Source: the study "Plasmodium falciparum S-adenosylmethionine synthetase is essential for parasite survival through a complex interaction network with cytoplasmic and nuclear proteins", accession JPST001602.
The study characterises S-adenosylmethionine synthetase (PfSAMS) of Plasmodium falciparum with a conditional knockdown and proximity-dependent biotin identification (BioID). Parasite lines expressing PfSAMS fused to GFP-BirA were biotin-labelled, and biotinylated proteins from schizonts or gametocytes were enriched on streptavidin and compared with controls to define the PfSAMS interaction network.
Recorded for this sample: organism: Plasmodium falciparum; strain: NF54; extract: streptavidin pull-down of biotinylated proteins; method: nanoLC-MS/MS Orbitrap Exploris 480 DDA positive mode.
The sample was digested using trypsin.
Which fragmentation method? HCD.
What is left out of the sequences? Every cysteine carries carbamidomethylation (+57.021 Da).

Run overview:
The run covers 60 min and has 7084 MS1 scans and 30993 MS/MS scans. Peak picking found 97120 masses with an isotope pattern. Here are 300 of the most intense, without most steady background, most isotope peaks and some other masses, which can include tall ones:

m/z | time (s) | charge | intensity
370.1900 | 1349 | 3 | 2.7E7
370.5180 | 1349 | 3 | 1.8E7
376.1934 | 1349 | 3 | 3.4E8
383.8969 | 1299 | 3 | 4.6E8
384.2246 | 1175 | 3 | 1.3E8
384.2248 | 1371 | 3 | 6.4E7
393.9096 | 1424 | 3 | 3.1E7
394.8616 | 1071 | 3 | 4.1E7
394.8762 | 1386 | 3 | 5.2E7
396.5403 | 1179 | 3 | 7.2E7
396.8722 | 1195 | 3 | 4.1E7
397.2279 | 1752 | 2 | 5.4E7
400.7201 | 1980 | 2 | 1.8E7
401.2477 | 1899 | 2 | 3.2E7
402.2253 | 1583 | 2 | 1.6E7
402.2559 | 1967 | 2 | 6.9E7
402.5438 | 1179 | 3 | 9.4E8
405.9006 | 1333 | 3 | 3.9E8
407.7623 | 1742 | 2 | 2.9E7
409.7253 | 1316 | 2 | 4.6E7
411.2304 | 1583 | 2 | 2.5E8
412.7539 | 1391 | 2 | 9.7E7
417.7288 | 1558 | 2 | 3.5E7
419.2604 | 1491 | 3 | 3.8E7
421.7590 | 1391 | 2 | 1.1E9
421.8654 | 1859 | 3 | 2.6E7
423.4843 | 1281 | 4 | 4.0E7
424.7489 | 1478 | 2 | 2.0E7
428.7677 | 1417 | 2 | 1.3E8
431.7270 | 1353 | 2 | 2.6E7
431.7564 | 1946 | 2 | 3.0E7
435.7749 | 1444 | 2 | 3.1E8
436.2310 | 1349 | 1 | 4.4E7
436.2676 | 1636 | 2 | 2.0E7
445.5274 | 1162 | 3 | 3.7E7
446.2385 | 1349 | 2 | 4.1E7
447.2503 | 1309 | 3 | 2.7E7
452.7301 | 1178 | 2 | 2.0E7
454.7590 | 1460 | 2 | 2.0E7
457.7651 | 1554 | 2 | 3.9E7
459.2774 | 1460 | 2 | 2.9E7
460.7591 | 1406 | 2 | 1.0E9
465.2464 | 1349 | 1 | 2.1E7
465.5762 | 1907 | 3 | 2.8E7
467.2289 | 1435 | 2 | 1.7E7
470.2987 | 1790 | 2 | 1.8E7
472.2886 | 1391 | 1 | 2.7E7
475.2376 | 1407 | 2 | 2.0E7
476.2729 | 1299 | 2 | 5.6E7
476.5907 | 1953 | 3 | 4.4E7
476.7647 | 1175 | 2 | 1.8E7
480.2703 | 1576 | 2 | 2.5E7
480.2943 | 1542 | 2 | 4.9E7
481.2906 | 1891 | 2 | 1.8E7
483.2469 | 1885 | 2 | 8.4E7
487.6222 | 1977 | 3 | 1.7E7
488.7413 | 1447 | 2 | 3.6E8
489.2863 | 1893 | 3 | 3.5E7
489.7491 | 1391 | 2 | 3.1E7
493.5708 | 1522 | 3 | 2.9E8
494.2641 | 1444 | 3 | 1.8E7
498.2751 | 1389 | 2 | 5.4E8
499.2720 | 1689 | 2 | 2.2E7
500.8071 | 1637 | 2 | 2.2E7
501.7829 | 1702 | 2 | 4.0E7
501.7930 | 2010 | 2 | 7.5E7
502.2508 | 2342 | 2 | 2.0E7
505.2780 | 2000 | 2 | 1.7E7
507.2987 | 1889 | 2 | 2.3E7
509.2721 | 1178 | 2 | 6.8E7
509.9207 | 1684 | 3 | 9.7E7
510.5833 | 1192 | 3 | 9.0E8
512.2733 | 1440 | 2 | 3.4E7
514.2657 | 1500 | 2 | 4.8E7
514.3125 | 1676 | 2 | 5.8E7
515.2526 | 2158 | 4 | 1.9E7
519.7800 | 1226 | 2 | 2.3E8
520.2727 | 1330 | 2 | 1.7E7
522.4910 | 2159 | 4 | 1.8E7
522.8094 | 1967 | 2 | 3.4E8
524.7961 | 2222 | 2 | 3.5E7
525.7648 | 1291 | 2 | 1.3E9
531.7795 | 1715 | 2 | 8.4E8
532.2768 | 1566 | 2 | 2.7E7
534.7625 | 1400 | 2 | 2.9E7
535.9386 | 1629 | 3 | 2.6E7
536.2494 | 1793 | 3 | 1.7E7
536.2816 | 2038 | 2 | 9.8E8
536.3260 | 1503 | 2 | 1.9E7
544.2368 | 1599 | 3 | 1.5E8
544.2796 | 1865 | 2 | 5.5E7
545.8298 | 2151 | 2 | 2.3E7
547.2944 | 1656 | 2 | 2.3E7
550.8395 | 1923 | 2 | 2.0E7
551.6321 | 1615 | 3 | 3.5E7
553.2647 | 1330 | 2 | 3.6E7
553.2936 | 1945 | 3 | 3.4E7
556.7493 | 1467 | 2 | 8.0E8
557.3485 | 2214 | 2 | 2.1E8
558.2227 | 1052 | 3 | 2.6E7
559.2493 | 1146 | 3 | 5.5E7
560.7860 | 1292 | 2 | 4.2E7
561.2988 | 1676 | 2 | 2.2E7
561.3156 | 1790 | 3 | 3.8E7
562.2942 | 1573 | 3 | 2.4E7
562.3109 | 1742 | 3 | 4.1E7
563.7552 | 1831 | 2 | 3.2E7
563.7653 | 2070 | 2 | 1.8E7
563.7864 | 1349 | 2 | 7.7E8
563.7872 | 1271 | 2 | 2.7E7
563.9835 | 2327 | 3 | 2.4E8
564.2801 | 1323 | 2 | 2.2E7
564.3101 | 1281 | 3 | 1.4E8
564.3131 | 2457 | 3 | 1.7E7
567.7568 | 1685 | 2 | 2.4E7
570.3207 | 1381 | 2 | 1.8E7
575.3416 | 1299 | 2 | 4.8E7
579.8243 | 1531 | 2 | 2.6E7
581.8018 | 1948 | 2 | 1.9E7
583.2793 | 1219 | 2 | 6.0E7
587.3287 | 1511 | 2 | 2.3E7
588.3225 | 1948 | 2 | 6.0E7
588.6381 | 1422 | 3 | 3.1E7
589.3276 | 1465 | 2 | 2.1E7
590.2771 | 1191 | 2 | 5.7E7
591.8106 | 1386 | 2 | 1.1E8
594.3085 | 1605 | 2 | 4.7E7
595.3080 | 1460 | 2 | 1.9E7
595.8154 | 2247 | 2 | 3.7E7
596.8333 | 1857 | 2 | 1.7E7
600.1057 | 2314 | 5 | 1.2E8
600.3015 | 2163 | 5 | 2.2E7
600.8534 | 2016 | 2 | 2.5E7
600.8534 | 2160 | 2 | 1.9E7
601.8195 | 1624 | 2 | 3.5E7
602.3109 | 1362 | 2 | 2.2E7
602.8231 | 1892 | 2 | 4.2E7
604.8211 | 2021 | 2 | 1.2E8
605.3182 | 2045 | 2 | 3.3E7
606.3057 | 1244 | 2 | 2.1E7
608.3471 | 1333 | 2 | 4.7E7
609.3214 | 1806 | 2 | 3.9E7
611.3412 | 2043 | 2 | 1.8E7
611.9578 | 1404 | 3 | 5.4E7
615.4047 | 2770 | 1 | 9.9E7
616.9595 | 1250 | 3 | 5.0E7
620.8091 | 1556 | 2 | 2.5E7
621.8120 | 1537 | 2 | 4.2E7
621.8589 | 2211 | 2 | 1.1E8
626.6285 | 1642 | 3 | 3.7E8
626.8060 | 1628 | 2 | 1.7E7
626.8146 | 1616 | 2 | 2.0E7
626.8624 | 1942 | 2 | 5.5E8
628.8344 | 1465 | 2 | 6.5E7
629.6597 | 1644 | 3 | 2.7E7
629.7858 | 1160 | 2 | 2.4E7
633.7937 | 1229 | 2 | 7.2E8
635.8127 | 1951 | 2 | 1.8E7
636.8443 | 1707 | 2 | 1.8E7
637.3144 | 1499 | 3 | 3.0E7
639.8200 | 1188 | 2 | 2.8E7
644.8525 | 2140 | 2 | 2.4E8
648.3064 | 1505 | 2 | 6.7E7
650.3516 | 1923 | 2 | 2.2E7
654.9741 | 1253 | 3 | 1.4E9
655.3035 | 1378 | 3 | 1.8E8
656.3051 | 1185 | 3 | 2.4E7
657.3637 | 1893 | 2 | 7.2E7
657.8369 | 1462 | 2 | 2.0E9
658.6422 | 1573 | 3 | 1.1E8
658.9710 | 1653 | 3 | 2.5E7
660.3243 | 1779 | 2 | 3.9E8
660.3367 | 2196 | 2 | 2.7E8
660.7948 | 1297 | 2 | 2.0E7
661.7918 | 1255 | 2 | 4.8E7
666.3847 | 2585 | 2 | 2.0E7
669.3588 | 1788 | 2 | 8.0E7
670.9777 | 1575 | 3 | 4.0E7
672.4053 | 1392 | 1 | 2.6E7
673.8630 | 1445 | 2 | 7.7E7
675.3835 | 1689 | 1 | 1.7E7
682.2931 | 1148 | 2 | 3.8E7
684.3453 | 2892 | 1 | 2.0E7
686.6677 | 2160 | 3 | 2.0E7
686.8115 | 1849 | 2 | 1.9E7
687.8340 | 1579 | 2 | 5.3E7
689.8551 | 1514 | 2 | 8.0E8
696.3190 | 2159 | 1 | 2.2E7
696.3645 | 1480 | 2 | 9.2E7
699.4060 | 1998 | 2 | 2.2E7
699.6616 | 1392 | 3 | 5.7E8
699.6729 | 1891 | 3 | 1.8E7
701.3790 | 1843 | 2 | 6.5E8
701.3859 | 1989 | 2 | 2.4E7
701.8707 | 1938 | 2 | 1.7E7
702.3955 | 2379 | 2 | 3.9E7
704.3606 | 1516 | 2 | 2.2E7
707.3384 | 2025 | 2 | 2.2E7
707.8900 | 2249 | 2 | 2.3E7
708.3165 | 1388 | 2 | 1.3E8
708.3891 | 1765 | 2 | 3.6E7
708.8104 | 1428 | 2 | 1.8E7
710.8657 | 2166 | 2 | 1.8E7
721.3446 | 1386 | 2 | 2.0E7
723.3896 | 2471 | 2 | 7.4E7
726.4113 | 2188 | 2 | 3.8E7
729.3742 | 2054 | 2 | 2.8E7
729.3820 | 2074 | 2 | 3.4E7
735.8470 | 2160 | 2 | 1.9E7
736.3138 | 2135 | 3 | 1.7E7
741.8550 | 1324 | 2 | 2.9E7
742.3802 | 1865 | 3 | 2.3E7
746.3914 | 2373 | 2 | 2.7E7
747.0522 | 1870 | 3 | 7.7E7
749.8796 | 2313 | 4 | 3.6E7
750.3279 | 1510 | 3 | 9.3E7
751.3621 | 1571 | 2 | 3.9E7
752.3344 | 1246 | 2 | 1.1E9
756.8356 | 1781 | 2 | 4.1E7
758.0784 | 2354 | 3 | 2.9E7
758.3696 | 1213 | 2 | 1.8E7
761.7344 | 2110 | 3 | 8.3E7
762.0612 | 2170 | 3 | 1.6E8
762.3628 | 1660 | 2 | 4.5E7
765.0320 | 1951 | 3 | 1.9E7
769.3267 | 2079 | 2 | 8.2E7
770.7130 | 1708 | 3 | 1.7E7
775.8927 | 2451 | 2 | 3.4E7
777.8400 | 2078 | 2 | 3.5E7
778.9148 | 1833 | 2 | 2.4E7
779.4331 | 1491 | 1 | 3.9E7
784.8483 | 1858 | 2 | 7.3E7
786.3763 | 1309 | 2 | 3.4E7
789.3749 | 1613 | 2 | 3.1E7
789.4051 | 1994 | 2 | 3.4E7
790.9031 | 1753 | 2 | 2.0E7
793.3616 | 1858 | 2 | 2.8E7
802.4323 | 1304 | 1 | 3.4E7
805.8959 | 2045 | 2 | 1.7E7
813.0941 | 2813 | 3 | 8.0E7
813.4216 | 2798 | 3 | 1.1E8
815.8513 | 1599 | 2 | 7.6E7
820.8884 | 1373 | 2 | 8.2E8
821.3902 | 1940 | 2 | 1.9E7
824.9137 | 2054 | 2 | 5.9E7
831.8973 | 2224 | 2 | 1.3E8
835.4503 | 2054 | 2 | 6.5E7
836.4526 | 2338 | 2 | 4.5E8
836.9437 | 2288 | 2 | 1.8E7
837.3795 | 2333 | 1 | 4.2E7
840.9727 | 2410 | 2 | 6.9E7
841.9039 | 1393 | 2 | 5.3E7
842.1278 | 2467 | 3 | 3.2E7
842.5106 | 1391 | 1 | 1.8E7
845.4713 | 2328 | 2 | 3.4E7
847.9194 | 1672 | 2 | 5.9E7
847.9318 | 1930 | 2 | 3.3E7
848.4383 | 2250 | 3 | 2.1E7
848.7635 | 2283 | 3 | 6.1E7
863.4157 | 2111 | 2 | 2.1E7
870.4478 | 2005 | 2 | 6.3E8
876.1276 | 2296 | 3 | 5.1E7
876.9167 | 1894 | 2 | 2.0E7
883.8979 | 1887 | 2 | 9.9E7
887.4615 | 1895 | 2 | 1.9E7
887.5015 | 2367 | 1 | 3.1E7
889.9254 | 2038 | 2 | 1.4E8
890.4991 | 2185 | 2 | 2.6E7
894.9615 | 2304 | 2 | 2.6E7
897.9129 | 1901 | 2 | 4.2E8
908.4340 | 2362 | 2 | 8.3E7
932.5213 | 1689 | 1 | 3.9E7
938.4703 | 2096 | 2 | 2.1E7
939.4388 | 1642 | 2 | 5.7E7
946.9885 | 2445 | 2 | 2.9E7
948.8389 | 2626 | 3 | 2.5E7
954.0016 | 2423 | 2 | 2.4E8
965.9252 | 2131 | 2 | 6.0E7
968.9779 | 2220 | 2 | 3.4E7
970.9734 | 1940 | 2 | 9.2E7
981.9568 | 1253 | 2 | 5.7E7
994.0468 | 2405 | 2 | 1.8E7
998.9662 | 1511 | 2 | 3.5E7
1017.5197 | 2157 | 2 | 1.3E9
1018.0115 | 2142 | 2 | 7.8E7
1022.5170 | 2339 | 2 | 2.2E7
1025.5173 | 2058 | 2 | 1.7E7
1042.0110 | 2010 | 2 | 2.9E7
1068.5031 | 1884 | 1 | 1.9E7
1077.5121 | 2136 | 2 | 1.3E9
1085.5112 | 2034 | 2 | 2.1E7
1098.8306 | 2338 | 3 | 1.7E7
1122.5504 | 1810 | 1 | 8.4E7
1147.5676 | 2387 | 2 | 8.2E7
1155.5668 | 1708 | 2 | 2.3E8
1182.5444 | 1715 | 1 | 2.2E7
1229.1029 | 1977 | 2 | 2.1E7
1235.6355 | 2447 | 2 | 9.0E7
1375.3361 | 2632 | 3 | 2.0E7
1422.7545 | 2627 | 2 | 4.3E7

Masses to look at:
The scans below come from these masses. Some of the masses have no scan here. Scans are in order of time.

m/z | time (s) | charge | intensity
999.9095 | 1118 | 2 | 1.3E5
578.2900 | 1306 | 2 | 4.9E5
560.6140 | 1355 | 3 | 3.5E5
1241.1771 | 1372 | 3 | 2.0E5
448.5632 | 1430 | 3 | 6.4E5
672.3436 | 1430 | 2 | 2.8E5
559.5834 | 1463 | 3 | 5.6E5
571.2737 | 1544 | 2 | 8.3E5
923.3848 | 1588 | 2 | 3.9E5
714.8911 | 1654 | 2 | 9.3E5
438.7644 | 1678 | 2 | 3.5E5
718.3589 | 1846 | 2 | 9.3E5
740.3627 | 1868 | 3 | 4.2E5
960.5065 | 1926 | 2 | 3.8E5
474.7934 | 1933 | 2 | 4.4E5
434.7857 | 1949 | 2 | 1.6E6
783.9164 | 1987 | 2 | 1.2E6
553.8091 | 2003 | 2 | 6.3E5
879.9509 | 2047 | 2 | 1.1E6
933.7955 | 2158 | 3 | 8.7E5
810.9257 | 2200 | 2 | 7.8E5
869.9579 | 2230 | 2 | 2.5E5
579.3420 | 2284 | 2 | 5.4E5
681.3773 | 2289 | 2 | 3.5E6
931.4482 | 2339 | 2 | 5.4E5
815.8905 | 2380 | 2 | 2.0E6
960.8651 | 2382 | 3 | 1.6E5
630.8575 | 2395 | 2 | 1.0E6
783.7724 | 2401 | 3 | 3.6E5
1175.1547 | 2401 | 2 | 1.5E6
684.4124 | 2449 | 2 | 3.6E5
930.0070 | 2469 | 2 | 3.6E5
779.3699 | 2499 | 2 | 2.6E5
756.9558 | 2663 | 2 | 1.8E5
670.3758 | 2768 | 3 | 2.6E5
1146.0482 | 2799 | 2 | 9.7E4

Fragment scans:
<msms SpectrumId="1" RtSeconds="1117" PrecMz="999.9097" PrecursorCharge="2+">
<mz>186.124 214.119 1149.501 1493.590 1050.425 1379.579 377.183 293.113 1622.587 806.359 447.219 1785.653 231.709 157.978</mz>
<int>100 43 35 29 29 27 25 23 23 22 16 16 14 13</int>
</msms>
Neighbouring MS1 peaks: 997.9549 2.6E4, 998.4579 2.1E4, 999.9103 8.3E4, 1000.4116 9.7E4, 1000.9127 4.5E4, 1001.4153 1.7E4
Call: NVYENDDVEDTEEDANK (0.90)
Matched peaks:
m/z 186.12: a2+
m/z 214.12: b2+
m/z 1149.50: y10+
m/z 1493.59: y13+
m/z 1050.43: y9+
m/z 377.18: b3+
m/z 293.11: internal YE
m/z 806.36: y7+
m/z 447.22: y4+

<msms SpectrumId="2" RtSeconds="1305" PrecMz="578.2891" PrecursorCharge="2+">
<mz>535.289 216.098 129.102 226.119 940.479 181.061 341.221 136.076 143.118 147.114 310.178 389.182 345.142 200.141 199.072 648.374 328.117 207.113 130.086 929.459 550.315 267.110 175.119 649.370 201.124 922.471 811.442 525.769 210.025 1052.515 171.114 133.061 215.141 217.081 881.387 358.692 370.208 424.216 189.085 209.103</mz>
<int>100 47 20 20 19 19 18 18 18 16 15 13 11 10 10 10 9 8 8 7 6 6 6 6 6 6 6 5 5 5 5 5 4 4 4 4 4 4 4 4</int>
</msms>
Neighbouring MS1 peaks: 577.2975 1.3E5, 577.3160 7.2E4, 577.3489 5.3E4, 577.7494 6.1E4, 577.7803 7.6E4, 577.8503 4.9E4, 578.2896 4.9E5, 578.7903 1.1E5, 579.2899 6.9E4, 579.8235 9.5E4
Call: SQEYIPQYK (0.99)
Matched peaks:
m/z 535.29: y4+
m/z 216.10: b2+
m/z 129.10: y1-H2O+
m/z 226.12: internal PQ
m/z 940.48: y7+
m/z 136.08: Y immonium
m/z 147.11: y1+
m/z 310.18: y2+
m/z 389.18: internal PQY
m/z 345.14: b3+
m/z 199.07: b2-NH3+
m/z 648.37: y5+
m/z 328.12: b3-NH3+
m/z 130.09: y1-NH3+
m/z 922.47: y7-H2O+
m/z 811.44: y6+
m/z 525.77: y8-H2O++

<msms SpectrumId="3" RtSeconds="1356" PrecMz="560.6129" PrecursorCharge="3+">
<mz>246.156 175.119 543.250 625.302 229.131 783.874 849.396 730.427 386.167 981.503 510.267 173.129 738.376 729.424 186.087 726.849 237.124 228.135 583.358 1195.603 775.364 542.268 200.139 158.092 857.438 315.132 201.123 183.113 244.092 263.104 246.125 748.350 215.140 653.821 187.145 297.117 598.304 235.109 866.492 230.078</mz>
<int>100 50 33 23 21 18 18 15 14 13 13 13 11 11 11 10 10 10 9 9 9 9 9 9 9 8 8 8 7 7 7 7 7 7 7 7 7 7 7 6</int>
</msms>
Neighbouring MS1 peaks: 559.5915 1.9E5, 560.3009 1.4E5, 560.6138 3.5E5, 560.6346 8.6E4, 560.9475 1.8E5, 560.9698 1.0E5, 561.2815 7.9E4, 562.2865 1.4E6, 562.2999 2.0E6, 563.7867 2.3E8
Call: INEQDVDKIDTAYR (0.98)
Matched peaks:
m/z 175.12: y1+
m/z 625.30: y5+
m/z 783.87: y13++
m/z 981.50: y8+
m/z 510.27: y4+
m/z 738.38: y6+
m/z 726.85: y12++
m/z 228.14: b2+
m/z 1195.60: y10+
m/z 775.36: y13-NH3++
m/z 200.14: a2+
m/z 158.09: y1-NH3+
m/z 653.82: y11-NH3++
m/z 598.30: y10++

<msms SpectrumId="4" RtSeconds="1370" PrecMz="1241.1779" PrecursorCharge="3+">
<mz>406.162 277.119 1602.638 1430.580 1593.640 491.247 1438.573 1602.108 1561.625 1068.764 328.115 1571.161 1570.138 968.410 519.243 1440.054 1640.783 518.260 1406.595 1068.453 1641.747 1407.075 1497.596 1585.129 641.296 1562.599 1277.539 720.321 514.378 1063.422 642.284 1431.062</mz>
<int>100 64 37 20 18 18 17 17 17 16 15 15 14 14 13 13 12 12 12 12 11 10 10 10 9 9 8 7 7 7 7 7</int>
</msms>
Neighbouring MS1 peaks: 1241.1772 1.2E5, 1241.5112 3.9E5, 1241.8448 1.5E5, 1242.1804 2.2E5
Call: FEEIPDDPNNSLDNTENSEHM[+15.9949]NTNNNSDQNEK (0.90)
Matched peaks:
m/z 406.16: b3+
m/z 277.12: b2+
m/z 1602.64: b28++
m/z 1593.64: b28-H2O++
m/z 491.25: a4+
m/z 1438.57: y25++
m/z 1602.11: y28++
m/z 1561.63: y13+
m/z 328.12: internal PDD
m/z 1570.14: y28-CH4SO++
m/z 519.24: b4+
m/z 518.26: y4+
m/z 1406.60: y25-CH4SO++
m/z 1277.54: y11+
m/z 720.32: y6+

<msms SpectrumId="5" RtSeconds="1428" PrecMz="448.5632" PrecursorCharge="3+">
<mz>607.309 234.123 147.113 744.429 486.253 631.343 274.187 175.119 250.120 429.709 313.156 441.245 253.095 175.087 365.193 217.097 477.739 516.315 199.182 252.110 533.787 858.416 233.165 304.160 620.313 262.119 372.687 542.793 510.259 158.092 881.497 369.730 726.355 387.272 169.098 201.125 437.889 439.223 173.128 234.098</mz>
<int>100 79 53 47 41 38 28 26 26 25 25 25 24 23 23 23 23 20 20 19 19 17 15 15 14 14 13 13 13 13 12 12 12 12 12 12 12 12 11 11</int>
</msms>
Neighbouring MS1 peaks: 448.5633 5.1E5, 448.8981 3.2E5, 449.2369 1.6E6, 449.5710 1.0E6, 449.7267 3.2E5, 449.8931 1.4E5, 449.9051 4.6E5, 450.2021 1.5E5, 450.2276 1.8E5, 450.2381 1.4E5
Call: NYNAHIDELVR (0.99)
Matched peaks:
m/z 744.43: y6+
m/z 631.34: y5+
m/z 274.19: y2+
m/z 175.12: y1+
m/z 250.12: a2+
m/z 441.25: y7++
m/z 516.32: y4+
m/z 533.79: y9++
m/z 158.09: y1-NH3+
m/z 387.27: y3+
Likely co-fragmented peptide: NFILNHPAYEK, 3+, precursor 449.24. Ions: y1+ 147.11, b2+ 262.12, y3+ 439.22, y4+ 510.26, y5+ 607.31, y7+ 858.42

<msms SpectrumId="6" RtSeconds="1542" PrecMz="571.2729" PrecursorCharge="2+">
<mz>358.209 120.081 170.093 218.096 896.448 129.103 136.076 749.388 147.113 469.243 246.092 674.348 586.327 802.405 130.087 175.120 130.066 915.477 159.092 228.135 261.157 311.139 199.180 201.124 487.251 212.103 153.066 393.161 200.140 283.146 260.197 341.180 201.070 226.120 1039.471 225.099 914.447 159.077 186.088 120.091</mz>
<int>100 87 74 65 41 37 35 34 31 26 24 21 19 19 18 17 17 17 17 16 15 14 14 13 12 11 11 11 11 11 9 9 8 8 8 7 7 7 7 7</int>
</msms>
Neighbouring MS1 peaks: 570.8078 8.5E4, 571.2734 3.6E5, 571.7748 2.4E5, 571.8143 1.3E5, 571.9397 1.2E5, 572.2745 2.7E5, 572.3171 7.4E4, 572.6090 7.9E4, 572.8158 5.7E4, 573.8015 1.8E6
Call: NMFYVEPNK (0.99)
Matched peaks:
m/z 358.21: y3+
m/z 120.08: F immonium
m/z 218.10: a2+
m/z 896.45: y7+
m/z 129.10: y1-H2O+
m/z 136.08: Y immonium
m/z 749.39: y6+
m/z 147.11: y1+
m/z 469.24: y4-H2O+
m/z 246.09: b2+
m/z 586.33: y5+
m/z 130.09: y1-NH3+
m/z 261.16: y2+
m/z 311.14: internal FY
m/z 487.25: y4+
m/z 212.10: internal PN
m/z 393.16: b3+
m/z 283.15: internal FY-CO
m/z 341.18: y3-NH3+

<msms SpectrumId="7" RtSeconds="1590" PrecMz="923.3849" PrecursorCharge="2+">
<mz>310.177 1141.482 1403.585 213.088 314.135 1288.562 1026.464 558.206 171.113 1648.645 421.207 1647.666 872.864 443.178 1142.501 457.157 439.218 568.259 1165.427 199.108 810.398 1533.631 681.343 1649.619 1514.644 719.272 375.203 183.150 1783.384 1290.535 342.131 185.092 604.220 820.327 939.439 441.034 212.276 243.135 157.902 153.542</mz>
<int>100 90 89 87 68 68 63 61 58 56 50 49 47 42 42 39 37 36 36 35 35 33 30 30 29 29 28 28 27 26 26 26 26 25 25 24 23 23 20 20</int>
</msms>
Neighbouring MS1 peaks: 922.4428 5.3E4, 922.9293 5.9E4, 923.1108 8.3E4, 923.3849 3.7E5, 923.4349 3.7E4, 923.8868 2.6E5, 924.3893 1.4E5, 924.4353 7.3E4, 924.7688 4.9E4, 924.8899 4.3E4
Call: TPDEDFDSEELEEYK (0.99)
Matched peaks:
m/z 310.18: y2+
m/z 1141.48: y9+
m/z 1403.59: y11+
m/z 213.09: internal PD
m/z 314.14: b3+
m/z 1288.56: y10+
m/z 1026.46: y8+
m/z 558.21: b5+
m/z 171.11: a2+
m/z 421.21: y3-H2O+
m/z 1647.67: y13+
m/z 872.86: y14++
m/z 443.18: b4+
m/z 457.16: internal PDED
m/z 439.22: y3+
m/z 568.26: y4+
m/z 1165.43: b10+
m/z 199.11: b2+
m/z 810.40: y6+
m/z 681.34: y5+
m/z 1514.64: y12-H2O+
m/z 342.13: internal PDE
m/z 185.09: internal PD-CO
m/z 939.44: y7+
m/z 243.14: internal EL

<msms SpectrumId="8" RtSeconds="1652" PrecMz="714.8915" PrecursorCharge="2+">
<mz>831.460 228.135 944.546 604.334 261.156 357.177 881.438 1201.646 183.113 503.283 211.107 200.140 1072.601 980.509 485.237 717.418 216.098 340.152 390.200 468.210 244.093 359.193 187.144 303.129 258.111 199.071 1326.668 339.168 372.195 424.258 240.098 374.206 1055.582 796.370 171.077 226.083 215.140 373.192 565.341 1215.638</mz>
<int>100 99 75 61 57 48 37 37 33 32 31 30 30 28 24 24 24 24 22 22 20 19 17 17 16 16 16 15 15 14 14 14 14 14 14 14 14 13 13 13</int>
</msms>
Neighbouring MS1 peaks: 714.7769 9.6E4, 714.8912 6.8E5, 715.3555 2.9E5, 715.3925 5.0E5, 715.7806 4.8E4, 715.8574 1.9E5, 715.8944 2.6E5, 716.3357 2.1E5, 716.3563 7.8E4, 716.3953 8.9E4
Call: LNEQINITLENK (0.99)
Matched peaks:
m/z 831.46: y7+
m/z 228.14: b2+
m/z 944.55: y8+
m/z 604.33: y5+
m/z 261.16: y2+
m/z 357.18: b3+
m/z 1201.65: y10+
m/z 503.28: y4+
m/z 211.11: b2-NH3+
m/z 200.14: a2+
m/z 1072.60: y9+
m/z 485.24: b4+
m/z 717.42: y6+
m/z 216.10: internal NE-CO
m/z 340.15: b3-NH3+
m/z 390.20: y3+
m/z 468.21: b4-NH3+
m/z 244.09: internal NE
m/z 187.14: internal IT-CO
m/z 258.11: internal EQ
m/z 339.17: b3-H2O+
m/z 372.20: y3-H2O+
m/z 240.10: internal EQ-H2O
m/z 1055.58: y9-NH3+
m/z 226.08: internal NE-H2O
m/z 215.14: internal IT
Likely co-fragmented peptide: STNFVNSDTVFAK, 2+, precursor 715.35. Ions: b3+ 303.13, y5+ 565.34, y8+ 881.44, y9+ 980.51

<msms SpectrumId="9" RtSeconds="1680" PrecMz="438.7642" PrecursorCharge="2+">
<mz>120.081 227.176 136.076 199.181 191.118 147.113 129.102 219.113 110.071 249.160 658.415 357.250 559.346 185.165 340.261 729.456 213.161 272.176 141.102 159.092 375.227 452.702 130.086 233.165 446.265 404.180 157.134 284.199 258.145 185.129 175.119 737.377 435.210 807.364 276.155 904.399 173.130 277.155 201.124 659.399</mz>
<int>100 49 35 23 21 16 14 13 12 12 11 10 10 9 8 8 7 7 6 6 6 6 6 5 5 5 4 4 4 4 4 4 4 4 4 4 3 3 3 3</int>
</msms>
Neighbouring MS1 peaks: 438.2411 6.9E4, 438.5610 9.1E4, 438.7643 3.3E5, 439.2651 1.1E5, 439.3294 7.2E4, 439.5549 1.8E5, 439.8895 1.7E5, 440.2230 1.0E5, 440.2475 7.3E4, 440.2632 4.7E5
Call: FAVLAVEK (0.99)
Matched peaks:
m/z 120.08: F immonium
m/z 191.12: a2+
m/z 147.11: y1+
m/z 129.10: y1-H2O+
m/z 219.11: b2+
m/z 658.42: y6+
m/z 559.35: y5+
m/z 185.17: internal VL-CO
m/z 729.46: y7+
m/z 213.16: internal VL
m/z 375.23: y3+
m/z 130.09: y1-NH3+
m/z 446.27: y4+
m/z 157.13: internal LA-CO
m/z 284.20: internal AVL
m/z 258.15: y2-H2O+
m/z 185.13: internal LA
m/z 276.16: y2+

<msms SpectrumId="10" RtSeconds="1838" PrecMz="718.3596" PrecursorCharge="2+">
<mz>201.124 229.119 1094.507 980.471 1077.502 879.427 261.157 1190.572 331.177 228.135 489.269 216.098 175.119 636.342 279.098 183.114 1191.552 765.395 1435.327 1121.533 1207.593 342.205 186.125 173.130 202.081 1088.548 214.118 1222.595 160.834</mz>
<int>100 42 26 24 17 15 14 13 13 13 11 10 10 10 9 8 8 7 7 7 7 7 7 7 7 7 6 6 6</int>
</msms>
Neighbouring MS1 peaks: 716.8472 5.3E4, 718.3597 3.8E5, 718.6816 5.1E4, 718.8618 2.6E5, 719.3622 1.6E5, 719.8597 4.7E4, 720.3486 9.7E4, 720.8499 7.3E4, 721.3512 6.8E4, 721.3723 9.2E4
Call: DIINTNEFDINK (0.99)
Matched peaks:
m/z 201.12: a2+
m/z 229.12: b2+
m/z 1094.51: y9+
m/z 980.47: y8+
m/z 1077.50: y9-NH3+
m/z 879.43: y7+
m/z 261.16: y2+
m/z 1190.57: y10-NH3+
m/z 228.14: internal IN
m/z 489.27: y4+
m/z 216.10: internal NT
m/z 636.34: y5+
m/z 1207.59: y10+
m/z 342.21: b3+

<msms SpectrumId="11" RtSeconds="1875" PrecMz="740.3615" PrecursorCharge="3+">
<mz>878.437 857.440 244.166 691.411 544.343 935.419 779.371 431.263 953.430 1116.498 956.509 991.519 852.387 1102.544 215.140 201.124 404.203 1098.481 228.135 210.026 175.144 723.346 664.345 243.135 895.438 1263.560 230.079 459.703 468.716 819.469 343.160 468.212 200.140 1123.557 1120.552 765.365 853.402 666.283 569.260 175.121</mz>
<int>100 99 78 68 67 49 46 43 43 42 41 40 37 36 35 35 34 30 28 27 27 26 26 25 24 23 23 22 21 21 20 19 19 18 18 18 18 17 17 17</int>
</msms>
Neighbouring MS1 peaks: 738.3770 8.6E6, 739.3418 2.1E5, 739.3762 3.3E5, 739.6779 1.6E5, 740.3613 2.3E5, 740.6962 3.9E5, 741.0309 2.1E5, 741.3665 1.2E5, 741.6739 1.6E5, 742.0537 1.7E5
Call: GVHSDLNETYFVGDINDVPK (0.90)
Matched peaks:
m/z 857.44: y8+
m/z 244.17: y2+
m/z 935.42: b9-H2O+
m/z 953.43: b9+
m/z 1116.50: b10+
m/z 956.51: y9+
m/z 852.39: b8+
m/z 1098.48: b10-H2O+
m/z 723.35: b7+
m/z 1263.56: b11+
m/z 468.72: b9-H2O++ isotope
m/z 343.16: internal DLN
m/z 468.21: b9-H2O++

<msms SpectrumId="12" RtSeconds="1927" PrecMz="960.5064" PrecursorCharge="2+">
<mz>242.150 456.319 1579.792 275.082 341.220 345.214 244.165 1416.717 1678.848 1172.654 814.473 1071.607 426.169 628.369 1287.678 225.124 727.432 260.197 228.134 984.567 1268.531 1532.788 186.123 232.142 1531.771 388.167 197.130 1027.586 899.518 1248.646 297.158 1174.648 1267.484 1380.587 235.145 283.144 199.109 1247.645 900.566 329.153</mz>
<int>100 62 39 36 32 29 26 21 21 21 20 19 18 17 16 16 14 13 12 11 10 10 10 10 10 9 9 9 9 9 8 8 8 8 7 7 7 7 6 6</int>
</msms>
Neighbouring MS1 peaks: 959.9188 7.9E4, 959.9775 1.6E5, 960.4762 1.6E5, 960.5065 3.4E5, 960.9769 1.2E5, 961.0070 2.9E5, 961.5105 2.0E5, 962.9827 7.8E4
Call: IQVYEDTSGLSVGDPVIK (0.99)
Matched peaks:
m/z 242.15: b2+
m/z 456.32: y4+
m/z 1579.79: y15+
m/z 341.22: b3+
m/z 1416.72: y14+
m/z 1678.85: y16+
m/z 1172.65: y12+
m/z 814.47: y8+
m/z 1071.61: y11+
m/z 628.37: y6+
m/z 1287.68: y13+
m/z 225.12: b2-NH3+
m/z 727.43: y7+
m/z 260.20: y2+
m/z 228.13: internal QV
m/z 984.57: y10+
m/z 197.13: internal PV

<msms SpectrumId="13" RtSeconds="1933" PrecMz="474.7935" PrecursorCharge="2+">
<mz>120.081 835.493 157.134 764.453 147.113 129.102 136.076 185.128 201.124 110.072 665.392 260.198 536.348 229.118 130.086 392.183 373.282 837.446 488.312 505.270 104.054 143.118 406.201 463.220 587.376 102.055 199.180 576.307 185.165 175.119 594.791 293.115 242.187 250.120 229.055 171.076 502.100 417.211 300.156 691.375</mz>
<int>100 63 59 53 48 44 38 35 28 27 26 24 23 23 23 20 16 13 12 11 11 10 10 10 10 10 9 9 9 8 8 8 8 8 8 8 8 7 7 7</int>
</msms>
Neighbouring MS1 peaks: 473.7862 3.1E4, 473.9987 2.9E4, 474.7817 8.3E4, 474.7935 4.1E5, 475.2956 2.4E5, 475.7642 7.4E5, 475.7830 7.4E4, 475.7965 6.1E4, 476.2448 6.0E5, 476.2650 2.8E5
Call: IAVEYLLK (0.99)
Matched peaks:
m/z 835.49: y7+
m/z 157.13: a2+
m/z 764.45: y6+
m/z 147.11: y1+
m/z 129.10: y1-H2O+
m/z 136.08: Y immonium
m/z 185.13: b2+
m/z 201.12: internal VE-CO
m/z 665.39: y5+
m/z 260.20: y2+
m/z 536.35: y4+
m/z 229.12: internal VE
m/z 130.09: y1-NH3+
m/z 392.18: internal VEY
m/z 373.28: y3+
m/z 505.27: internal VEYL
m/z 406.20: internal EYL
m/z 463.22: internal AVEY
m/z 102.06: E immonium
m/z 576.31: b5+
m/z 293.12: internal EY
m/z 242.19: y2-H2O+
m/z 300.16: internal AVE

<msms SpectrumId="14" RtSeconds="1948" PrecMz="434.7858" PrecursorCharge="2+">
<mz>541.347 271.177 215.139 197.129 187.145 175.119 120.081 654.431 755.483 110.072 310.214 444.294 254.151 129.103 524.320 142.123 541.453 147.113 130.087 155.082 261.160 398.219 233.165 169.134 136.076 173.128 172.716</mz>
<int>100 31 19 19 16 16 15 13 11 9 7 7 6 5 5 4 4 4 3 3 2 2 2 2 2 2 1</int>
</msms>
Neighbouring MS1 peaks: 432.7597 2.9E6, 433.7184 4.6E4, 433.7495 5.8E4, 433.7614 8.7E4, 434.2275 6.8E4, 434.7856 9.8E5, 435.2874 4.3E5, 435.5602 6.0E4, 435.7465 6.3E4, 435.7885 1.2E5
Call: LTIPGVLR (0.99)
Matched peaks:
m/z 541.35: y5+
m/z 271.18: y5++
m/z 215.14: b2+
m/z 197.13: b2-H2O+
m/z 187.15: a2+
m/z 175.12: y1+
m/z 654.43: y6+
m/z 755.48: y7+
m/z 310.21: b3-H2O+
m/z 444.29: y4+
m/z 254.15: internal PGV
m/z 524.32: y5-NH3+
m/z 155.08: internal PG

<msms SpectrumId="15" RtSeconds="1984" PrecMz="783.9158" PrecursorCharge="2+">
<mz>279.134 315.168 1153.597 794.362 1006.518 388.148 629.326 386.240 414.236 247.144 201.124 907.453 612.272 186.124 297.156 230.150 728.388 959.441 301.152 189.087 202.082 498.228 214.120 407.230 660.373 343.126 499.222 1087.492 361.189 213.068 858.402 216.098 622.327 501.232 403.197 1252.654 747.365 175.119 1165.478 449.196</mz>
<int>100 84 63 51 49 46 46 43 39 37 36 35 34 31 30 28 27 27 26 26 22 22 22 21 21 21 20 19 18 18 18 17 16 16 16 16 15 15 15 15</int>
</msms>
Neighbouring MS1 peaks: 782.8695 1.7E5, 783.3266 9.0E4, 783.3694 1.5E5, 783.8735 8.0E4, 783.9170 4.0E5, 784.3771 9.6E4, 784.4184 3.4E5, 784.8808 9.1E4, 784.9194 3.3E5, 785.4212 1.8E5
Call: LSNVFVIGDNTKPY (0.99)
Matched peaks:
m/z 279.13: y2+
m/z 315.17: b3+
m/z 1153.60: y10+
m/z 794.36: y7+
m/z 1006.52: y9+
m/z 388.15: internal GDNT
m/z 386.24: a4+
m/z 414.24: b4+
m/z 247.14: internal VF
m/z 201.12: b2+
m/z 907.45: y8+
m/z 186.12: internal NV-CO
m/z 297.16: b3-H2O+
m/z 230.15: internal TK
m/z 301.15: internal SNV
m/z 202.08: internal SN
m/z 214.12: internal NV
m/z 407.23: y3+
m/z 660.37: b6+
m/z 361.19: internal NVF
m/z 216.10: internal NT
m/z 622.33: y5+
m/z 1252.65: y11+

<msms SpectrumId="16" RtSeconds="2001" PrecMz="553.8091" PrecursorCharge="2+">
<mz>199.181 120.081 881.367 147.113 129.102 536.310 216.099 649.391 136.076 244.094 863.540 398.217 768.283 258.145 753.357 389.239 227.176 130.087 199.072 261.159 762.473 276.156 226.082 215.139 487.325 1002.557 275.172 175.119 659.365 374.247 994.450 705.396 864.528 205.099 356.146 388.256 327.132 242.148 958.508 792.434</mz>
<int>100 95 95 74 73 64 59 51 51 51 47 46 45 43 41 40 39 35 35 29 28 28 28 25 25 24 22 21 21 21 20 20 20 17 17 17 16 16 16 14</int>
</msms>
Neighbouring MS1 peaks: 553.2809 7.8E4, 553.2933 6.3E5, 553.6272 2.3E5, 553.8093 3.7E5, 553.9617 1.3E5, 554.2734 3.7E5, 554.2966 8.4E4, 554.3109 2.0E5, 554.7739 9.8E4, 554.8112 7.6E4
Call: NETLLFLEK (0.99)
Matched peaks:
m/z 199.18: internal LL-CO
m/z 120.08: F immonium
m/z 147.11: y1+
m/z 129.10: y1-H2O+
m/z 536.31: y4+
m/z 216.10: a2+
m/z 649.39: y5+
m/z 244.09: b2+
m/z 258.15: y2-H2O+
m/z 389.24: y3+
m/z 227.18: internal LL
m/z 130.09: y1-NH3+
m/z 762.47: y6+
m/z 276.16: y2+
m/z 226.08: b2-H2O+
m/z 215.14: internal TL
m/z 374.25: internal LLF
m/z 327.13: b3-H2O+
Likely co-fragmented peptide: LFHPEEISSMVLQK, 3+, precursor 553.29. Ions: b2+ 261.16, y2+ 275.17, y3+ 388.26, b3+ 398.22, y4+ 487.33, y6+ 705.40, b6+ 753.36, y7+ 792.43

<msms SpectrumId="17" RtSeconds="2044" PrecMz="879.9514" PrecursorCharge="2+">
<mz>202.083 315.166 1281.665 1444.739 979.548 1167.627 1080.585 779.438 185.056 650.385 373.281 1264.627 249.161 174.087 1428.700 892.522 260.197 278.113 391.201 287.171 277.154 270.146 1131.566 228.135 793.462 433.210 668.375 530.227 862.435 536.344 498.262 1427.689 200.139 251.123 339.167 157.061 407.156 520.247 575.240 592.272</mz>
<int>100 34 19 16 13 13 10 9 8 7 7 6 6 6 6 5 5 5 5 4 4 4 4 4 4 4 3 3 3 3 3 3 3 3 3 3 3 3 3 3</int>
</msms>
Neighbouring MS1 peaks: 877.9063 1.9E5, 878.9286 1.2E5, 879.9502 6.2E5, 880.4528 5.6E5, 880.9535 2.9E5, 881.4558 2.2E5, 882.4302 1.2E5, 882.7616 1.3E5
Call: SNIYNSTSIENYLIK (0.99)
Matched peaks:
m/z 202.08: b2+
m/z 315.17: b3+
m/z 1281.67: y11+
m/z 1444.74: y12+
m/z 979.55: y8+
m/z 1167.63: y10+
m/z 1080.59: y9+
m/z 779.44: y6+
m/z 185.06: b2-NH3+
m/z 650.39: y5+
m/z 373.28: y3+
m/z 249.16: internal IY-CO
m/z 174.09: a2+
m/z 892.52: y7+
m/z 260.20: y2+
m/z 278.11: internal YN
m/z 391.20: internal NIY
m/z 287.17: a3+
m/z 277.15: internal IY
m/z 228.14: internal NI
m/z 536.34: y4+
m/z 200.14: internal NI-CO
m/z 407.16: internal ENY
m/z 592.27: b5+

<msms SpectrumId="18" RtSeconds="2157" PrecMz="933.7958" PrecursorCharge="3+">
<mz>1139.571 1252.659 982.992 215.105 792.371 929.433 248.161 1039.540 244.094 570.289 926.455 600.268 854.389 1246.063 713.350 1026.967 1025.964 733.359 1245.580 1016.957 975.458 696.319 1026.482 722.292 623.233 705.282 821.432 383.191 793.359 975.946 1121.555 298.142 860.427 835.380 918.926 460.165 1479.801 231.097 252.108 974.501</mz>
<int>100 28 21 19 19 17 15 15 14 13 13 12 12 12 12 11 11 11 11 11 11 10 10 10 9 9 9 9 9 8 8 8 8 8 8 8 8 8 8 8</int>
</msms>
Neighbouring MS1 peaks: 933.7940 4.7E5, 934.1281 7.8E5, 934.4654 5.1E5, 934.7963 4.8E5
Call: VDTENYILNEENILPLHTNDDVTK (0.90)
Matched peaks:
m/z 1139.57: y10+
m/z 1252.66: y11+
m/z 982.99: y17++
m/z 215.11: b2+
m/z 792.37: y7+
m/z 929.43: y8+
m/z 248.16: y2+
m/z 1039.54: y18++
m/z 244.09: internal EN
m/z 570.29: y10++
m/z 926.46: y16++
m/z 722.29: b6+
m/z 705.28: b6-NH3+
m/z 1121.56: y10-H2O+
m/z 298.14: b3-H2O+
m/z 860.43: y15-H2O++
m/z 835.38: b7+
m/z 460.17: internal DTEN
m/z 1479.80: y13+
m/z 231.10: internal TE
m/z 974.50: y17-NH3++

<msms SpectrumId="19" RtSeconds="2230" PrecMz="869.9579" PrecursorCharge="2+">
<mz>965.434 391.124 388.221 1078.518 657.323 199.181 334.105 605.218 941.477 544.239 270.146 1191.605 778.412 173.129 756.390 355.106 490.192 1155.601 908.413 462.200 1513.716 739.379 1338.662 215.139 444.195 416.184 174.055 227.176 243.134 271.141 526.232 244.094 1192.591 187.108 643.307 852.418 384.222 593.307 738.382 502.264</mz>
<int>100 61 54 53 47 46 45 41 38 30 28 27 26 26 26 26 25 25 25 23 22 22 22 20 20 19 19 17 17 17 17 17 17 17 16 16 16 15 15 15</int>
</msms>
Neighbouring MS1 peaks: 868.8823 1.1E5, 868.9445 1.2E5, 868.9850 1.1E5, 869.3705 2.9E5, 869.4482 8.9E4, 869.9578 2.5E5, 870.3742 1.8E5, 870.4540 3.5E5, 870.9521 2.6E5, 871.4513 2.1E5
Call: ISSLFLIGGEEGTYPR (0.90)
Matched peaks:
m/z 965.43: y9+
m/z 1078.52: y10+
m/z 270.15: b3-H2O+
m/z 1191.61: y11+
m/z 173.13: a2+
m/z 908.41: y8+
m/z 1338.66: y12+
m/z 244.09: internal GGE
m/z 593.31: y5+
Likely co-fragmented peptide: LLDNETLYYLNPSGK, 2+, precursor 870.45. Ions: b2+ 227.18, y4+ 388.22, y5+ 502.26, y7+ 778.41, y8+ 941.48, y10+ 1155.60, y13+ 1513.72

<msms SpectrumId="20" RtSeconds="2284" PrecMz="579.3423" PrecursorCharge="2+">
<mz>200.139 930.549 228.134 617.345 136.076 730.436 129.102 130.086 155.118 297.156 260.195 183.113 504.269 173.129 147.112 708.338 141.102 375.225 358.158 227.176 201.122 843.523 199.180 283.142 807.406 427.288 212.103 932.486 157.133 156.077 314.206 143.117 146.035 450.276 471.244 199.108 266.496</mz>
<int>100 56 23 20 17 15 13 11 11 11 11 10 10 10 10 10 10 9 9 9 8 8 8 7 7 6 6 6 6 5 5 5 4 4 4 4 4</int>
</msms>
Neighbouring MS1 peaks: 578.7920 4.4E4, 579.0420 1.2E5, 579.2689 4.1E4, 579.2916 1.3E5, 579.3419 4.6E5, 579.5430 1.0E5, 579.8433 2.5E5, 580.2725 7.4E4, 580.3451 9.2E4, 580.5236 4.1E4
Call: NISLILEDLK (0.99)
Matched peaks:
m/z 200.14: a2+
m/z 930.55: y8+
m/z 228.13: b2+
m/z 617.35: y5+
m/z 730.44: y6+
m/z 129.10: y1-H2O+
m/z 130.09: y1-NH3+
m/z 297.16: b3-H2O+
m/z 260.20: y2+
m/z 183.11: internal IS-H2O
m/z 504.27: y4+
m/z 173.13: internal IS-CO
m/z 147.11: y1+
m/z 375.23: y3+
m/z 358.16: internal LED
m/z 227.18: internal LI
m/z 201.12: internal IS
m/z 843.52: y7+
m/z 199.18: internal LI-CO
m/z 427.29: internal ISLI
m/z 314.21: internal ISL
m/z 471.24: internal ILED

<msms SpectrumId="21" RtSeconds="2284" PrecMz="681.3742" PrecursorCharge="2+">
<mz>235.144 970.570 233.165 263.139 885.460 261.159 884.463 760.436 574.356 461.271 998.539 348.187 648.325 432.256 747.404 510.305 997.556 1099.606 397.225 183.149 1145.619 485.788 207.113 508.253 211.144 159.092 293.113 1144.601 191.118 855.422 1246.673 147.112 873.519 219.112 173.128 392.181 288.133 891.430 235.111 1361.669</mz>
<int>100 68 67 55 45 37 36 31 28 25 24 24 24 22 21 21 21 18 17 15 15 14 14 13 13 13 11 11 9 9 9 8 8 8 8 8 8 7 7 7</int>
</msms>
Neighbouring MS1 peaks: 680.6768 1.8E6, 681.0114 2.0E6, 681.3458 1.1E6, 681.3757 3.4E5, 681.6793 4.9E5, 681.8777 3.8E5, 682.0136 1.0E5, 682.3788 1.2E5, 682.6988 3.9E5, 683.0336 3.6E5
Call: VYEPLWLIGSGK (0.90)
Matched peaks:
m/z 235.14: a2+
m/z 970.57: y9+
m/z 263.14: b2+
m/z 760.44: y7+
m/z 574.36: y6+
m/z 461.27: y5+
m/z 348.19: y4+
m/z 510.31: internal PLWL
m/z 1099.61: y10+
m/z 397.23: internal PLW
m/z 183.15: internal PL-CO
m/z 485.79: y9++
m/z 211.14: internal PL
m/z 159.09: W immonium
m/z 293.11: internal YE
m/z 147.11: y1+
m/z 873.52: y8+
m/z 392.18: b3+

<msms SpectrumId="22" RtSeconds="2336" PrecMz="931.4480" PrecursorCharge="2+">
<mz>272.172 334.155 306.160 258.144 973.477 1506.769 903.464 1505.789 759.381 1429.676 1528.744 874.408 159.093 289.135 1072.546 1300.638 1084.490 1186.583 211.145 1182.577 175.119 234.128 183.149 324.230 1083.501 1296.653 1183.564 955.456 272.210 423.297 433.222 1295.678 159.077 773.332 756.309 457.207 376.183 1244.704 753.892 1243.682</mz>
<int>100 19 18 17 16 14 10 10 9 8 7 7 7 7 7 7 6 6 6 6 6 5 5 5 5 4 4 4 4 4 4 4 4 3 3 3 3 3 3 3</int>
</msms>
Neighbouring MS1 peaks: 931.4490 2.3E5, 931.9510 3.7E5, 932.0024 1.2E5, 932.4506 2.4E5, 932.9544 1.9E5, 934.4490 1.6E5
Call: WFVENNVVDSWVDPR (0.99)
Matched peaks:
m/z 272.17: y2+
m/z 334.16: b2+
m/z 306.16: a2+
m/z 973.48: y8+
m/z 759.38: y6+
m/z 1429.68: y12+
m/z 1528.74: y13+
m/z 874.41: y7+
m/z 159.09: W immonium
m/z 1072.55: y9+
m/z 1300.64: y11+
m/z 1186.58: y10+
m/z 175.12: y1+
m/z 433.22: b3+
m/z 773.33: b6-NH3+
m/z 457.21: internal VENN

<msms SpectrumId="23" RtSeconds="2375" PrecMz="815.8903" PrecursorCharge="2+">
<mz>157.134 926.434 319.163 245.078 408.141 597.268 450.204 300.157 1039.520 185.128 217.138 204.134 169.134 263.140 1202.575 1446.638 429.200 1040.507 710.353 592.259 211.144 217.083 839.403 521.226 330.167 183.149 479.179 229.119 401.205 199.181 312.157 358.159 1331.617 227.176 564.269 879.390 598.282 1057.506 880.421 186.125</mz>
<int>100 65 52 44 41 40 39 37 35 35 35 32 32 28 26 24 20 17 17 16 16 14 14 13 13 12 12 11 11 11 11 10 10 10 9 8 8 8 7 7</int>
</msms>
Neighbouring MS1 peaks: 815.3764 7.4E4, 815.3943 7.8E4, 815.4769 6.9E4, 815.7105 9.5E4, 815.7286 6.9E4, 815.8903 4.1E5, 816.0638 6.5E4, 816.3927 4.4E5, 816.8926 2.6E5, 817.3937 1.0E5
Call: AIDEYISEIFMN[+0.9840]GK (0.99)
Matched peaks:
m/z 157.13: a2+
m/z 926.43: y8+
m/z 319.16: y3+
m/z 245.08: internal DE
m/z 408.14: internal DEY
m/z 597.27: y5+
m/z 450.20: y4+
m/z 300.16: b3+
m/z 1039.52: y9+
m/z 185.13: b2+
m/z 204.13: y2+
m/z 1202.58: y10+
m/z 1446.64: y12+
m/z 429.20: b4+
m/z 710.35: y6+
m/z 592.26: b5+
m/z 217.08: internal SE
m/z 839.40: y7+
m/z 521.23: internal IDEY
m/z 330.17: internal ISE
m/z 229.12: internal ID
m/z 401.21: a4+
m/z 312.16: internal ISE-H2O
m/z 358.16: internal IDE
m/z 1331.62: y11+
m/z 564.27: a5+
m/z 186.13: y2-H2O+

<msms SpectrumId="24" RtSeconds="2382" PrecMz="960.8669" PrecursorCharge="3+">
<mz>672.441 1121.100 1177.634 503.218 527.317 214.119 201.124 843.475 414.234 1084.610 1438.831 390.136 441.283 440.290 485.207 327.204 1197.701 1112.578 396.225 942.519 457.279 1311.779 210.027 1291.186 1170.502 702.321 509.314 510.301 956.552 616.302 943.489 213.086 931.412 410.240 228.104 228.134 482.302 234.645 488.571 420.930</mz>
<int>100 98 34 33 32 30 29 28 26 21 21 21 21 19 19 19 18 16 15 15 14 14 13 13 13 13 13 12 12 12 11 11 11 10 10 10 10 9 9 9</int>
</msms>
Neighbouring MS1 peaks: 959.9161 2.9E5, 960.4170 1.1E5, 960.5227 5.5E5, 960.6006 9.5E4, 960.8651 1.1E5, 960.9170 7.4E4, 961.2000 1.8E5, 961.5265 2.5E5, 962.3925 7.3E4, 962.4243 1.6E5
Call: SIVNILPSESDSSIQLLQITERPNVK (0.90)
Matched peaks:
m/z 1121.10: y20++
m/z 1177.63: y21++
m/z 527.32: b5+
m/z 214.12: internal VN
m/z 201.12: b2+
m/z 843.48: y7+
m/z 414.23: b4+
m/z 1084.61: y9+
m/z 1438.83: y12+
m/z 440.29: internal IVNI
m/z 327.20: internal IVN
m/z 1197.70: y10+
m/z 1112.58: y20-NH3++
m/z 396.23: b4-H2O+
m/z 457.28: y4+
m/z 1291.19: y23++
m/z 509.31: b5-H2O+
m/z 510.30: b5-NH3+
m/z 956.55: y8+
m/z 228.13: internal NI

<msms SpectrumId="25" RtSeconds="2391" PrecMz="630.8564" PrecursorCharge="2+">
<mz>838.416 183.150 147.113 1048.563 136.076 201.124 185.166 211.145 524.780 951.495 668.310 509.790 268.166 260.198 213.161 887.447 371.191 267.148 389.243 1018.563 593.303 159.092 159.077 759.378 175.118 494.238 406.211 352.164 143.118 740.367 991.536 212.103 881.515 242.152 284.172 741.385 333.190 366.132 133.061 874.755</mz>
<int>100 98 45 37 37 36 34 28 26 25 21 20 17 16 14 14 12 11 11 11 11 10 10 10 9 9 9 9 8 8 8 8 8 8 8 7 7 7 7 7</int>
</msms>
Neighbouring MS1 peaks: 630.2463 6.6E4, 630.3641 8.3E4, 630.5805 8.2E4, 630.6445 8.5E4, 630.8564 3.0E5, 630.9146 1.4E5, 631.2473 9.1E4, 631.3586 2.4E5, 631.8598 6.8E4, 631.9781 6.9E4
Call: VLPIGLFDQMK (0.99)
Matched peaks:
m/z 838.42: y7+
m/z 147.11: y1+
m/z 1048.56: y9+
m/z 185.17: a2+
m/z 524.78: y9++
m/z 951.50: y8+
m/z 668.31: y5+
m/z 268.17: internal PIG
m/z 213.16: b2+
m/z 406.21: y3+

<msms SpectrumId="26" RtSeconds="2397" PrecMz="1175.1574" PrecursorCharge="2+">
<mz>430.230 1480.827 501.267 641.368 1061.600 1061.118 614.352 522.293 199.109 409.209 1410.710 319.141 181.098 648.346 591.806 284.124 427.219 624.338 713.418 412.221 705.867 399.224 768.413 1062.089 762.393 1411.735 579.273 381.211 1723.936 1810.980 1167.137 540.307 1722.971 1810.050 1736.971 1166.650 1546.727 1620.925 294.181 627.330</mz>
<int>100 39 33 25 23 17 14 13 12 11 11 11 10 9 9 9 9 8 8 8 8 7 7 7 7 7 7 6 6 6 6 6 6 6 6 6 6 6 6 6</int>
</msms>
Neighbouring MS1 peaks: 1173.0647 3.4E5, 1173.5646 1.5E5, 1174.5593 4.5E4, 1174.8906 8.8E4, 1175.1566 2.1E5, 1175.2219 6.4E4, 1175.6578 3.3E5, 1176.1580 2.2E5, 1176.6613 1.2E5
Call: [+42.0106]-SVPTLSNKPETVDLLVLAPGEK (0.99)
Matched peaks:
m/z 430.23: y4+
m/z 1480.83: y14+
m/z 501.27: y5+
m/z 614.35: y6+
m/z 522.29: b5-H2O+
m/z 199.11: internal PT
m/z 409.21: b4-H2O+
m/z 1410.71: b13+
m/z 181.10: internal PT-H2O
m/z 648.35: b12++
m/z 284.12: internal PGE
m/z 427.22: b4+
m/z 713.42: y7+
m/z 412.22: y4-H2O+
m/z 705.87: b13++
m/z 399.22: a4+
m/z 762.39: b14++
m/z 540.31: b5+
m/z 1722.97: y16+
m/z 627.33: b6+

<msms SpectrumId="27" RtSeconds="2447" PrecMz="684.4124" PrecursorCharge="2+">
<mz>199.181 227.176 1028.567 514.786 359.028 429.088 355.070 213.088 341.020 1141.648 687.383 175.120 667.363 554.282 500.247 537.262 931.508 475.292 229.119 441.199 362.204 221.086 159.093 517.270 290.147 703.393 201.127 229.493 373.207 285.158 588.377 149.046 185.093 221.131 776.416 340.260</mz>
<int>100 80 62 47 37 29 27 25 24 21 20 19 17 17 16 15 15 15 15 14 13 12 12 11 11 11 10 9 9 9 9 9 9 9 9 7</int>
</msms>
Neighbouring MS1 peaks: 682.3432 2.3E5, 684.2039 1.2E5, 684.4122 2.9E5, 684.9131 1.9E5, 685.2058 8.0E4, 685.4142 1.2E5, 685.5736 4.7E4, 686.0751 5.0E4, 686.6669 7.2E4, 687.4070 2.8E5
Call: IILPDIDILQSK (0.99)
Matched peaks:
m/z 199.18: a2+
m/z 227.18: b2+
m/z 1028.57: y9+
m/z 514.79: y9++
m/z 213.09: internal PD
m/z 1141.65: y10+
m/z 667.36: internal PDIDIL
m/z 554.28: internal PDIDI
m/z 931.51: y8+
m/z 475.29: y4+
m/z 229.12: internal DI
m/z 441.20: internal PDID
m/z 362.20: y3+
m/z 703.39: y6+
m/z 588.38: y5+
m/z 185.09: internal PD-CO
m/z 340.26: b3+

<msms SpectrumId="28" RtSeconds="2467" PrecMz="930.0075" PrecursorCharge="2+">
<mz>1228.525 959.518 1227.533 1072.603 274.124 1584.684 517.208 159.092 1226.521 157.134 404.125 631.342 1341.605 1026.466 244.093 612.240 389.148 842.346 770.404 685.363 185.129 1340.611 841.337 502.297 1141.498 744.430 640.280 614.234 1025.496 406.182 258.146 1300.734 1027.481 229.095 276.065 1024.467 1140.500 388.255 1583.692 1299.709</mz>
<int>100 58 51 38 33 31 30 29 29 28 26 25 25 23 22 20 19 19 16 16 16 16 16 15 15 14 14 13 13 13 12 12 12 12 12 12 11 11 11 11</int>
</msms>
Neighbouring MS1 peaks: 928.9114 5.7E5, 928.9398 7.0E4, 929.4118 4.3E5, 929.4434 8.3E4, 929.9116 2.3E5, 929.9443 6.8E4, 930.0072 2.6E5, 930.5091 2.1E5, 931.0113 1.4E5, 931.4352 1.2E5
Call: ALFNNNLISQIENLQK (0.99)
Matched peaks:
m/z 959.52: y8+
m/z 1072.60: y9+
m/z 157.13: a2+
m/z 631.34: y5+
m/z 185.13: b2+
m/z 502.30: y4+
m/z 744.43: y6+
m/z 258.15: y2-NH3+
m/z 388.26: y3+

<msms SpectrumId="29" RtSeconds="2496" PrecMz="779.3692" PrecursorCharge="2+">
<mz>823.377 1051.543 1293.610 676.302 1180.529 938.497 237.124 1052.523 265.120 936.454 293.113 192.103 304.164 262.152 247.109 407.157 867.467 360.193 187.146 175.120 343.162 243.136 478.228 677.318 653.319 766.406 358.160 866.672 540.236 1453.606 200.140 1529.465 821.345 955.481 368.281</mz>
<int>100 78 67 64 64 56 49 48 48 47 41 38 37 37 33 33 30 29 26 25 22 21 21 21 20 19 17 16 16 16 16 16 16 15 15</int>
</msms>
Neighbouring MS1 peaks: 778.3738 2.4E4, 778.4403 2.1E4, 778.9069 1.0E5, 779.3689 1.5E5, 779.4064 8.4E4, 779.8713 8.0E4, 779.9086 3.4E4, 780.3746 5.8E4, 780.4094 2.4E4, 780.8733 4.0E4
Call: YTLEDLFGWEER (0.99)
Matched peaks:
m/z 823.38: y6+
m/z 1293.61: y10+
m/z 676.30: y5+
m/z 1180.53: y9+
m/z 237.12: a2+
m/z 265.12: b2+
m/z 936.45: y7+
m/z 304.16: y2+
m/z 247.11: b2-H2O+
m/z 360.19: b3-H2O+
m/z 175.12: y1+
m/z 243.14: internal LE
m/z 358.16: internal LED

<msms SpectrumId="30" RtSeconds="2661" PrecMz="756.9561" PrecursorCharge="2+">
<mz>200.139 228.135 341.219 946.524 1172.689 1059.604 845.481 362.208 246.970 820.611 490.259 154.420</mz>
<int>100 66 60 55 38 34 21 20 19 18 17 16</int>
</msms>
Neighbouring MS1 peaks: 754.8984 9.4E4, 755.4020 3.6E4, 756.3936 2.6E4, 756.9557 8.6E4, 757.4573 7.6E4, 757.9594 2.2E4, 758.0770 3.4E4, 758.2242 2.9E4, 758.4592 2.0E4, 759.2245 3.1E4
Call: NILLITELIQNTK (0.99)
Matched peaks:
m/z 200.14: a2+
m/z 228.14: b2+
m/z 341.22: b3+
m/z 946.52: y8+
m/z 1172.69: y10+
m/z 1059.60: y9+
m/z 845.48: y7+
m/z 362.21: y3+
m/z 490.26: y4+

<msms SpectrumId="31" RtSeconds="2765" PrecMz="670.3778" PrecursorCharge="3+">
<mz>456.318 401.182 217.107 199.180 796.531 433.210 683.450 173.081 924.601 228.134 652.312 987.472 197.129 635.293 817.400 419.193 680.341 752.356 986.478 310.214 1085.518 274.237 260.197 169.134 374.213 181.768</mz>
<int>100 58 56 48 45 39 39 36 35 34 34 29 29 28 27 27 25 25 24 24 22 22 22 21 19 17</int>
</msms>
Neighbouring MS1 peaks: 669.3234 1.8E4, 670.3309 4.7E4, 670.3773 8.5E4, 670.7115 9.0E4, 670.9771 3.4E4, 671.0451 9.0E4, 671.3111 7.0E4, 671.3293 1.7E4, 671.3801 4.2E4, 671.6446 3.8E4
Call: KVDFFDSFVQLNIPVLK (0.90)
Matched peaks:
m/z 456.32: y4+
m/z 796.53: y7+
m/z 683.45: y6+
m/z 924.60: y8+
m/z 752.36: b6+
m/z 986.48: b8+
m/z 310.21: internal IPV
m/z 1085.52: b9+
m/z 260.20: y2+

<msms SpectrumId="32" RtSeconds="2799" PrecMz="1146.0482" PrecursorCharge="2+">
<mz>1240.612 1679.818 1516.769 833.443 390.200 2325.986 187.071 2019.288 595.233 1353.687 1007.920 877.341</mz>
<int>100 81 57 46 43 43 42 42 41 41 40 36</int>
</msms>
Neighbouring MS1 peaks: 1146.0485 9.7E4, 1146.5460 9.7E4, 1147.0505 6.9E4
Call: DANPDVYYIYLMDTLDIEK (0.90)
Matched peaks:
m/z 1240.61: y10+
m/z 1679.82: y13+
m/z 1516.77: y12+
m/z 187.07: b2+
m/z 595.23: b6-NH3+
m/z 1353.69: y11+

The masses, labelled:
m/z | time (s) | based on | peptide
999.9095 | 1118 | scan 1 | NVYENDDVEDTEEDANK
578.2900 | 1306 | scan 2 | SQEYIPQYK
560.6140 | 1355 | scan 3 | INEQDVDKIDTAYR
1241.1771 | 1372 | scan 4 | FEEIPDDPNNSLDNTENSEHM[+15.9949]NTNNNSDQNEK
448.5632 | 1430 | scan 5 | NYNAHIDELVR
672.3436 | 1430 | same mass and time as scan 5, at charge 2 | NYNAHIDELVR
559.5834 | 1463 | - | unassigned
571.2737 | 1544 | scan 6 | NMFYVEPNK
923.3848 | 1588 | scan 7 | TPDEDFDSEELEEYK
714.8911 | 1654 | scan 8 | LNEQINITLENK
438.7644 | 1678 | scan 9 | FAVLAVEK
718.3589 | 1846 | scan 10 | DIINTNEFDINK
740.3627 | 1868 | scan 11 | GVHSDLNETYFVGDINDVPK
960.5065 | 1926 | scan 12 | IQVYEDTSGLSVGDPVIK
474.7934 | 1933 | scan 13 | IAVEYLLK
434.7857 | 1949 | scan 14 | LTIPGVLR
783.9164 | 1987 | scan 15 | LSNVFVIGDNTKPY
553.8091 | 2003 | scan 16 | NETLLFLEK
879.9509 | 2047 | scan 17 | SNIYNSTSIENYLIK
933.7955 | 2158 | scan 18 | VDTENYILNEENILPLHTNDDVTK
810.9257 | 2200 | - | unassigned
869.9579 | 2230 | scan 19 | ISSLFLIGGEEGTYPR
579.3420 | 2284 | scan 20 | NISLILEDLK
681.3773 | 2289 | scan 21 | VYEPLWLIGSGK
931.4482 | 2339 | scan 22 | WFVENNVVDSWVDPR
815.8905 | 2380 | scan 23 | AIDEYISEIFMN[+0.9840]GK
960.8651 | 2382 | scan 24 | SIVNILPSESDSSIQLLQITERPNVK
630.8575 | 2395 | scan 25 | VLPIGLFDQMK
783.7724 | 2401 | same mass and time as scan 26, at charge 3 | [+42.0106]-SVPTLSNKPETVDLLVLAPGEK
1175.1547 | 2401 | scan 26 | [+42.0106]-SVPTLSNKPETVDLLVLAPGEK
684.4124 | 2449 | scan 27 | IILPDIDILQSK
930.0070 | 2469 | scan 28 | ALFNNNLISQIENLQK
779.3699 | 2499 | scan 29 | YTLEDLFGWEER
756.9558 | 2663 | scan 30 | NILLITELIQNTK
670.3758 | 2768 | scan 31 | KVDFFDSFVQLNIPVLK
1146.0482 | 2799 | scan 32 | DANPDVYYIYLMDTLDIEK